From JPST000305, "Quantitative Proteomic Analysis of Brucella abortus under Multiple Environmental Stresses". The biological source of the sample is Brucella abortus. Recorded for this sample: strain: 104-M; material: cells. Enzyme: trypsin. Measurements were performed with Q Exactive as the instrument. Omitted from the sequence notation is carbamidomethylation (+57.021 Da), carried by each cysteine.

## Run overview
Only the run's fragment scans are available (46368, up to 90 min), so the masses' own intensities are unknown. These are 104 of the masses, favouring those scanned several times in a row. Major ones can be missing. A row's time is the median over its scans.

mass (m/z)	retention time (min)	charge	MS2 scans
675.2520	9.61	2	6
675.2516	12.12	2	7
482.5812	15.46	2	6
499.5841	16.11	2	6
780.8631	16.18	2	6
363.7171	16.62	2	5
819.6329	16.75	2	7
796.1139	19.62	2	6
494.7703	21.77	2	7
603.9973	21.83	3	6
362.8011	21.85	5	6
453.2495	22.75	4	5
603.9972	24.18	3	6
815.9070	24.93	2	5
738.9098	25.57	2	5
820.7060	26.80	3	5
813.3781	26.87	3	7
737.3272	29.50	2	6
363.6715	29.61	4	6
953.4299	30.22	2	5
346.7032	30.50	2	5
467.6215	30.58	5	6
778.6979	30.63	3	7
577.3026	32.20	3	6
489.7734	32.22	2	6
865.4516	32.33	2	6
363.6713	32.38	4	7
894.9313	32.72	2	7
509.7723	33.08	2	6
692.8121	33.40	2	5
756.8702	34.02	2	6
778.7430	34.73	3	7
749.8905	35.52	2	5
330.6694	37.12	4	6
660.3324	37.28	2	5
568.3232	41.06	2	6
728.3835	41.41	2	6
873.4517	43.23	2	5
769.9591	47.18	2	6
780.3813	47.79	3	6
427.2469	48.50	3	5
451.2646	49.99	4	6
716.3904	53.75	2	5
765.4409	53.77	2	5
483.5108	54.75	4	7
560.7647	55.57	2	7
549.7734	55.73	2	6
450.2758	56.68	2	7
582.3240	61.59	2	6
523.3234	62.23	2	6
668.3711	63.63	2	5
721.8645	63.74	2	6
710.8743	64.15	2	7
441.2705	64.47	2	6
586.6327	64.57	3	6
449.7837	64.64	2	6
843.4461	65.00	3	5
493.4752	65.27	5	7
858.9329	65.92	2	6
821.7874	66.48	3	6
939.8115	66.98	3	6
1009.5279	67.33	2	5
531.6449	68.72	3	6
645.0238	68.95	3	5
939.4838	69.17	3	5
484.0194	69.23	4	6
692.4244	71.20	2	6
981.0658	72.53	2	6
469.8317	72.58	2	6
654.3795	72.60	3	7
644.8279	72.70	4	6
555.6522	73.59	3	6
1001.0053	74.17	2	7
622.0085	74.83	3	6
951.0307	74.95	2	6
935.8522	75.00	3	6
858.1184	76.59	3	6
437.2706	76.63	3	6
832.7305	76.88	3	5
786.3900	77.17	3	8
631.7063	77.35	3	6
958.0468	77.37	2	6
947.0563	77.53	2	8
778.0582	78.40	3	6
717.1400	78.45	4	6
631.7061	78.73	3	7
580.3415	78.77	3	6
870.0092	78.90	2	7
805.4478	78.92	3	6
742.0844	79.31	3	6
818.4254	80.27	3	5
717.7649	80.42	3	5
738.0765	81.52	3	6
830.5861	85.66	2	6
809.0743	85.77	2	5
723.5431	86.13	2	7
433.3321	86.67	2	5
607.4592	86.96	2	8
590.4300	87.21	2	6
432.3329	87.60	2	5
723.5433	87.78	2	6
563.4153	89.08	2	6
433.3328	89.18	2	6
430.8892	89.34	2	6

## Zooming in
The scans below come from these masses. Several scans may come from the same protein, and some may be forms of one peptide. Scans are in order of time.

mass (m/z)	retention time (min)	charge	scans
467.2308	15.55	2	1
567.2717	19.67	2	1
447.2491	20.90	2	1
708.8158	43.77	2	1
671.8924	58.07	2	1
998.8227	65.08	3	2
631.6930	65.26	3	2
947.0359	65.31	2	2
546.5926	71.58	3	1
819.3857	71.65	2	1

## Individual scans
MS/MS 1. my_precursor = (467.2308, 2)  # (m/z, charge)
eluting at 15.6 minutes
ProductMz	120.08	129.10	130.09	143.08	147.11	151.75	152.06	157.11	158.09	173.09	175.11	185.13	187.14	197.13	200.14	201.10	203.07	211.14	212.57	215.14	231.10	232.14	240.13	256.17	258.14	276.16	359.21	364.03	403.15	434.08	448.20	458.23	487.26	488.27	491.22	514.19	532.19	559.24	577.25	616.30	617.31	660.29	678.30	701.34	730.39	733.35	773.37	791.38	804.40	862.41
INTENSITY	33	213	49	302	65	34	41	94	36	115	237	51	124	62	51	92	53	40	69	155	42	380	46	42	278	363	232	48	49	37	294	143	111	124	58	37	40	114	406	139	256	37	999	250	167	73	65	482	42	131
Annotation:
147.11,y1 +K
276.16,y2 +E
448.20,y4 +GD
577.25,y5 +E
678.30,y6 +T
791.38,y7 +L
862.41,y8 +A
143.08,b2 +AA
256.17,b3 +L
129.10,y1-H2O
130.09,y1-NH3
258.14,y2-H2O
559.24,y5-H2O
660.29,y6-H2O
773.37,y7-H2O
458.23,p-H2O²⁺
185.13,internal-AL
187.14,internal-LT-CO
197.13,internal-LT-H2O
215.14,internal-LT
231.10,internal-TE
403.15,internal-TEGD
Peptide call: AALTEGDEK (99%)

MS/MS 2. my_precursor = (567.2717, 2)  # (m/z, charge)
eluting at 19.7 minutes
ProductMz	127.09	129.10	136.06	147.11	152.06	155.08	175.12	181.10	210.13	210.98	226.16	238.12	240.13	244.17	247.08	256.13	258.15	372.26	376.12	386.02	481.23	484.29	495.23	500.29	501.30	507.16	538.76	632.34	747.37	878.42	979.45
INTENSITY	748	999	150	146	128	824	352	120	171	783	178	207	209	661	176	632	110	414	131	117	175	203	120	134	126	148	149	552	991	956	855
Annotation:
147.11,y1 +K
244.17,y2 +P
372.26,y3 +K
501.30,y4 +E
632.34,y5 +M
747.37,y6 +D
878.42,y7 +M
979.45,y8 +T
538.76,y9²⁺ +P
155.08,b2 +GP
256.13,b3 +T
129.10,y1-H2O
226.16,y2-H2O
481.23,y8-H2O²⁺
238.12,b3-H2O
127.09,a2
240.13,internal-EK-H2O
247.08,internal-MD
258.15,internal-EK
376.12,internal-DME
507.16,internal-MDME
Peptide call: GPTMDMEKPK (99%)

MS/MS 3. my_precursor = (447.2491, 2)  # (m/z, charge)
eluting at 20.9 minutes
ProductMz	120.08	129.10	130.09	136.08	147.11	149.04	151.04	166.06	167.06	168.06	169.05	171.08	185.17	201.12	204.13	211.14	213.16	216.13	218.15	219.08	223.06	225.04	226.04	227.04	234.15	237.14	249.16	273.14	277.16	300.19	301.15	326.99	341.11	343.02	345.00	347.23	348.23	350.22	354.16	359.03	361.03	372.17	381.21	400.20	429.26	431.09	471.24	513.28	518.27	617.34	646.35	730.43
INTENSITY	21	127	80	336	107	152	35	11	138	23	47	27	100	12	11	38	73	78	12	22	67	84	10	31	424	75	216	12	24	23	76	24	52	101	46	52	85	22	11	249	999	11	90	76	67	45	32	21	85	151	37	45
Annotation:
147.11,y1 +K
218.15,y2 +A
381.21,y3 +Y
518.27,y4 +H
617.34,y5 +V
730.43,y6 +I
277.16,b2 +YI
513.28,b4 +VH
129.10,y1-H2O
201.12,y2-NH3
249.16,a2
348.23,a3
350.22,internal-IVH
372.17,internal-HYA
400.20,internal-VHY
471.24,internal-VHYA
136.08,Imm-Y
Peptide call: YIVHYAK (99%)

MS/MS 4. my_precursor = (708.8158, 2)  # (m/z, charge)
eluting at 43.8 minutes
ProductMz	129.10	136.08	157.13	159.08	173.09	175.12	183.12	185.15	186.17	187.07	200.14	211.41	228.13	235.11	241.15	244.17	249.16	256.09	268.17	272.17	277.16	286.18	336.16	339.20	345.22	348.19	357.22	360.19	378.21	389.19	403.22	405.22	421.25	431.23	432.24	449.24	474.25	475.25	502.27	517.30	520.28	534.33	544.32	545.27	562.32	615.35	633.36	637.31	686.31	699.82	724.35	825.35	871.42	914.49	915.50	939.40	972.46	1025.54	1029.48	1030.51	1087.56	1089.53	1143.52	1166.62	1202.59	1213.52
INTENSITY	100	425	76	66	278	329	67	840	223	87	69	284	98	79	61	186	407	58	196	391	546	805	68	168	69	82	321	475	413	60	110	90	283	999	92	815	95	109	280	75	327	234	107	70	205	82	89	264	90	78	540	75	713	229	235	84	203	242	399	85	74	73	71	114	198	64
Annotation:
175.12,y1 +R
272.17,y2 +P
403.22,y3 +M
474.25,y4 +A
637.31,y5 +Y
724.35,y6 +S
871.42,y7 +F
972.46,y8 +T
1029.48,y9 +G
1143.52,y10 +N
187.07,b2 +AD
1213.52,y11-NH3
256.09,b3-H2O
159.08,a2
699.82,p-H2O²⁺
336.16,internal-TFS
136.08,Imm-Y
Peptide call: ADSNGTFSYAMPR (99%)

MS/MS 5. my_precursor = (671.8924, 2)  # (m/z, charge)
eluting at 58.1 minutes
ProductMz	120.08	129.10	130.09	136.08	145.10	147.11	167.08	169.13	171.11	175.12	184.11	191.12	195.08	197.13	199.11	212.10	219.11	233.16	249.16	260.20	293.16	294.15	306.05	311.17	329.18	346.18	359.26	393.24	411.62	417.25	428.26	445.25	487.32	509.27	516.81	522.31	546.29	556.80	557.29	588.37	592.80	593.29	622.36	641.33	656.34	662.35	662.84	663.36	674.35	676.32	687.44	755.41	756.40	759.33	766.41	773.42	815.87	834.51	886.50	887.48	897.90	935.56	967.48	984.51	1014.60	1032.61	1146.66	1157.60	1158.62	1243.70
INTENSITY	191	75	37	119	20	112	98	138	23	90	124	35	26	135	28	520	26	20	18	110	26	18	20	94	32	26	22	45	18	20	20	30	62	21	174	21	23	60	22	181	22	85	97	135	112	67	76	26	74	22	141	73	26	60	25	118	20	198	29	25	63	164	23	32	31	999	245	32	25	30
Annotation:
147.11,y1 +K
260.20,y2 +L
359.26,y3 +V
487.32,y4 +Q
588.37,y5 +T
687.44,y6 +V
834.51,y7 +F
935.56,y8 +T
1032.61,y9 +P
516.81,y9²⁺
1146.66,y10 +N
1243.70,y11 +P
622.36,y11²⁺
197.13,b2 +VP
311.17,b3 +N
509.27,b5 +PT
656.34,b6 +F
755.41,b7 +V
984.51,b9 +TQ
129.10,y1-H2O
130.09,y1-NH3
1014.60,y9-H2O
293.16,b3-H2O
294.15,b3-NH3
967.48,b9-NH3
169.13,a2
171.11,internal-PT-CO
184.11,internal-PN-CO
199.11,internal-PT
212.10,internal-PN
329.18,internal-VTQ
346.18,internal-PTF
546.29,internal-PTFVT
674.35,internal-PTFVTQ
120.08,Imm-F
Peptide call: VPNPTFVTQVLK (99%)

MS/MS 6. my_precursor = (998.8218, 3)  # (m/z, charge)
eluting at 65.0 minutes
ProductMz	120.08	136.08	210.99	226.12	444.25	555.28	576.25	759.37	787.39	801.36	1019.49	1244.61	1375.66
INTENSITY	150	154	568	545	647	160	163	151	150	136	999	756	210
Annotation:
444.25,y4
759.37,y6 +WE
1019.49,y8 +PY
1244.61,y10 +PQ
787.39,b7
1375.66,b13
555.28,y5-H2O
226.12,internal-PQ
576.25,internal-PYWE
801.36,internal-PQPYWE
120.08,Imm-F
136.08,Imm-Y
Peptide call: AKDEITEPGASLYFVEPQPYWEPAEK (60%)

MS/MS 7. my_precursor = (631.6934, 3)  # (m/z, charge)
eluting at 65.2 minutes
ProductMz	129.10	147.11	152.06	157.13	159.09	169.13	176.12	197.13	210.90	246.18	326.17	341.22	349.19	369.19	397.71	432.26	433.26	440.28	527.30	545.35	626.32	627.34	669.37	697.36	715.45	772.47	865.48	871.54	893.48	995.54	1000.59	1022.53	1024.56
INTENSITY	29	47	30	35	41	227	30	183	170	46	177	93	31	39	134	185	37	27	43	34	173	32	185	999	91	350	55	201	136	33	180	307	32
Annotation:
147.11,y1 +K
246.18,y2 +V
432.26,y3 +W
545.35,y4 +I
715.45,y6 +GL
772.47,y7 +G
871.54,y8 +V
1000.59,y9 +E
369.19,b3 +RPD
626.32,b6 +GSL
697.36,b7 +A
349.19,b7²⁺
397.71,b8²⁺ +P
893.48,b9 +V
1022.53,b10 +E
129.10,y1-H2O
865.48,b17-NH3²⁺
669.37,a7
169.13,internal-PV-CO
197.13,internal-PV
326.17,internal-PVE
341.22,internal-GGLI
159.09,Imm-W
Peptide call: RPDGSLAPVEVGGLIWVK (99%)

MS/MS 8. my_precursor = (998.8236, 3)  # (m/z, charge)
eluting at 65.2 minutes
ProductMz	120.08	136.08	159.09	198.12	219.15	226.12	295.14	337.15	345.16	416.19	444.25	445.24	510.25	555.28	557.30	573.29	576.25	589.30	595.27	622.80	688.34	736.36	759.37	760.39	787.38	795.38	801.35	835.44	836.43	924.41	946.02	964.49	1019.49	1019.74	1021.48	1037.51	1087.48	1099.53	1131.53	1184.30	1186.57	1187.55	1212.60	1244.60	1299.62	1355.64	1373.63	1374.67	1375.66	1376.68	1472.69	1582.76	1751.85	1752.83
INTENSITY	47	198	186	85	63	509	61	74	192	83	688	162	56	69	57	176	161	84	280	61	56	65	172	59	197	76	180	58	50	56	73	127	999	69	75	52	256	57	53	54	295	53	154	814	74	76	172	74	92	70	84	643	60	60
Annotation:
444.25,y4
573.29,y5 +E
759.37,y6 +W
1019.49,y8 +PY
510.25,y8²⁺
1244.60,y10 +PQ
622.80,y10²⁺
1373.63,y11 +E
1472.69,y12 +V
557.30,b5
787.38,b7 +TE
1099.53,b11
1212.60,b12 +L
1375.66,b13 +Y
688.34,b13²⁺
555.28,y5-H2O
1355.64,y11-H2O
924.41,b9-NH3
198.12,internal-PQ-CO
226.12,internal-PQ
576.25,internal-PYWE
589.30,internal-PGASLY
801.35,internal-PQPYWE
120.08,Imm-F
136.08,Imm-Y
159.09,Imm-W
Peptide call: AKDEITEPGASLYFVEPQPYWEPAEK (90%)

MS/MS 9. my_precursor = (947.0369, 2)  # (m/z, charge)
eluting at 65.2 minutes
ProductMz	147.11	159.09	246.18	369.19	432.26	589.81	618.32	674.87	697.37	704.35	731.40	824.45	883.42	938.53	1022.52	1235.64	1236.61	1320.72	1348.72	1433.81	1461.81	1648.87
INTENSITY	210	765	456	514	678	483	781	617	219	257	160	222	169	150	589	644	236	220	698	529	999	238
Same neutral mass as scan 7, in a different charge state and at about the same time. The peaks in common include scan 7's b3, b7, b10, y1, y2 and y3.
Annotation:
147.11,y1 +K
246.18,y2 +V
432.26,y3 +W
369.19,b3 +RPD
697.37,b7
1022.52,b10 +PVE
589.81,b12²⁺ +VG
1235.64,b13 +G
618.32,b13²⁺
1348.72,b14 +L
674.87,b14²⁺
1461.81,b15 +I
731.40,b15²⁺
824.45,b16²⁺ +W
1433.81,a15
938.53,p-NH3²⁺
159.09,Imm-W
Peptide call: RPDGSLAPVEVGGLIWVK (99%)

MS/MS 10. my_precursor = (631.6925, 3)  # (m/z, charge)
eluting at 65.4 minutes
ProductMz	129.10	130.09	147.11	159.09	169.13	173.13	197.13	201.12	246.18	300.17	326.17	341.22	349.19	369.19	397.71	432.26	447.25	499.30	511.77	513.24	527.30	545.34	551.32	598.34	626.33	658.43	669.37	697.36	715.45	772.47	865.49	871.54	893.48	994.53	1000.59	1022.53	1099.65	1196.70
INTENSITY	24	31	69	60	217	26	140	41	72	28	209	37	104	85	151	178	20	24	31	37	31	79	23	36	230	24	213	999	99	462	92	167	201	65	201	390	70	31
The same precursor as scan 7 and at about the same time. Recurring here: that scan's y1, y2, y3, y4, y6, y7, y8 and y9.
Annotation:
147.11,y1 +K
246.18,y2 +V
432.26,y3 +W
545.34,y4 +I
658.43,y5 +L
715.45,y6 +G
772.47,y7 +G
871.54,y8 +V
1000.59,y9 +E
1099.65,y10 +V
1196.70,y11 +P
369.19,b3 +RPD
513.24,b5 +GS
626.33,b6 +L
697.36,b7 +A
349.19,b7²⁺
397.71,b8²⁺ +P
893.48,b9 +V
447.25,b9²⁺
1022.53,b10 +E
511.77,b10²⁺
129.10,y1-H2O
130.09,y1-NH3
669.37,a7
865.49,a9
994.53,a10
169.13,internal-PV-CO
173.13,internal-SL-CO
197.13,internal-PV
201.12,internal-SL
300.17,internal-IW
326.17,internal-PVE
341.22,internal-GGLI
159.09,Imm-W
Peptide call: RPDGSLAPVEVGGLIWVK (99%)

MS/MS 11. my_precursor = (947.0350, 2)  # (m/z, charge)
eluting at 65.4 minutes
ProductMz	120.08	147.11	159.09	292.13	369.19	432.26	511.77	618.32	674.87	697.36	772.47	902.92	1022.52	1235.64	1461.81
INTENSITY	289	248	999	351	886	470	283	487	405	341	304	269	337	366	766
The same neutral mass as scan 10, at another charge and at about the same time. Recurring here: that scan's b3, b7, b10, b10²⁺, y1, y3 and y7.
Annotation:
147.11,y1 +K
432.26,y3 +WV
772.47,y7
369.19,b3 +RPD
697.36,b7
1022.52,b10 +PVE
511.77,b10²⁺
1235.64,b13 +VGG
618.32,b13²⁺
674.87,b14²⁺ +L
1461.81,b15 +I
159.09,Imm-W
Peptide call: RPDGSLAPVEVGGLIWVK (90%)

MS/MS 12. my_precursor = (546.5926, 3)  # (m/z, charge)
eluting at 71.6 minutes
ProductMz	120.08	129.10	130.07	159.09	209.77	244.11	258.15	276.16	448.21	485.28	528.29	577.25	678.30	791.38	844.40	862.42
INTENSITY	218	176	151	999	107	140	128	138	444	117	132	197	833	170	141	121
Against scan 1, the neutral mass is about 704.31 Da heavier. Shared peaks include that scan's y2, y4, y5, y6 and y8.
Annotation:
276.16,y2 +EK
448.21,y4 +GD
577.25,y5 +E
678.30,y6 +T
862.42,y8 +AL
129.10,y1-H2O
258.15,y2-H2O
844.40,y8-H2O
244.11,internal-GW
120.08,Imm-F
159.09,Imm-W
Peptide call: AGWWGFAALTEGDEK (90%)

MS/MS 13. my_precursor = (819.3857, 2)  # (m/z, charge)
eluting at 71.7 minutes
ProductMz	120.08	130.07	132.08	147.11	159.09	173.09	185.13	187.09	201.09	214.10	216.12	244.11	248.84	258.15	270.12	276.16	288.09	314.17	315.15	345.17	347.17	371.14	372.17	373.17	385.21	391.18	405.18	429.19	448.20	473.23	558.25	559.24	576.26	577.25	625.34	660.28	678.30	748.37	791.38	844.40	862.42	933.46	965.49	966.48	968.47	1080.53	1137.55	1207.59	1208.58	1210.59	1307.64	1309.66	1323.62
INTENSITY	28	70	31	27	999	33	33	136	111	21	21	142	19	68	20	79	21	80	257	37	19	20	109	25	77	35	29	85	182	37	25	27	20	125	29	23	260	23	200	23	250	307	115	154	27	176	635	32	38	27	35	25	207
The same neutral mass as scan 12, at another charge and at about the same time. Shared peaks include scan 12's y2, y4, y5, y6 and y8.
Annotation:
147.11,y1 +K
276.16,y2 +E
391.18,y3 +D
448.20,y4 +G
577.25,y5 +E
678.30,y6 +T
791.38,y7 +L
862.42,y8 +A
933.46,y9 +A
1080.53,y10 +F
1137.55,y11 +G
1323.62,y12 +W
315.15,b3 +AGW
558.25,b5 +WG
258.15,y2-H2O
559.24,y5-H2O
660.28,y6-H2O
844.40,y8-H2O
185.13,internal-AL
216.12,internal-GW-CO
244.11,internal-GW
345.17,internal-WW-CO
347.17,internal-GFAA
373.17,internal-WW
120.08,Imm-F
159.09,Imm-W
Peptide call: AGWWGFAALTEGDEK (99%)
Probable second peptide in the scan: AEIALLFEQMVNQPQDAHEIR (3+), giving b2 201.09, b3 314.17, b4 385.21, y5 625.34, y8 965.49, y10 1207.59

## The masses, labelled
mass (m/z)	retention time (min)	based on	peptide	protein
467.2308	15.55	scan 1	AALTEGDEK	Hypothetical lipoprotein (Q57CE2)
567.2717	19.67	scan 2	GPTMDMEKPK	Hypothetical lipoprotein (Q57CE2)
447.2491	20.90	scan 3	YIVHYAK	Hypothetical lipoprotein (Q57CE2)
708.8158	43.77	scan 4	ADSNGTFSYAMPR	Hypothetical lipoprotein (Q57CE2)
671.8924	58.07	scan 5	VPNPTFVTQVLK	Hypothetical lipoprotein (Q57CE2)
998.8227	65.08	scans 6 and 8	AKDEITEPGASLYFVEPQPYWEPAEK	Hypothetical lipoprotein (Q57CE2)
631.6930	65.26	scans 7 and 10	RPDGSLAPVEVGGLIWVK	Hypothetical lipoprotein (Q57CE2)
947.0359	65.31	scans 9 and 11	RPDGSLAPVEVGGLIWVK	Hypothetical lipoprotein (Q57CE2)
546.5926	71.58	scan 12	AGWWGFAALTEGDEK	Hypothetical lipoprotein (Q57CE2)
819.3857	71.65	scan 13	AGWWGFAALTEGDEK	Hypothetical lipoprotein (Q57CE2)

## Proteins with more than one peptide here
- Scans 1, 2, 3, 4, 5, 7, 8, 9, 10, 11, 12 and 13: 8 peptides of Hypothetical lipoprotein (BruAb1_1361, Q57CE2). These scans cover residues 51-60, 90-115, 117-123, 188-227 and 230-247 of its 252 residues. Scan 6 may belong here too.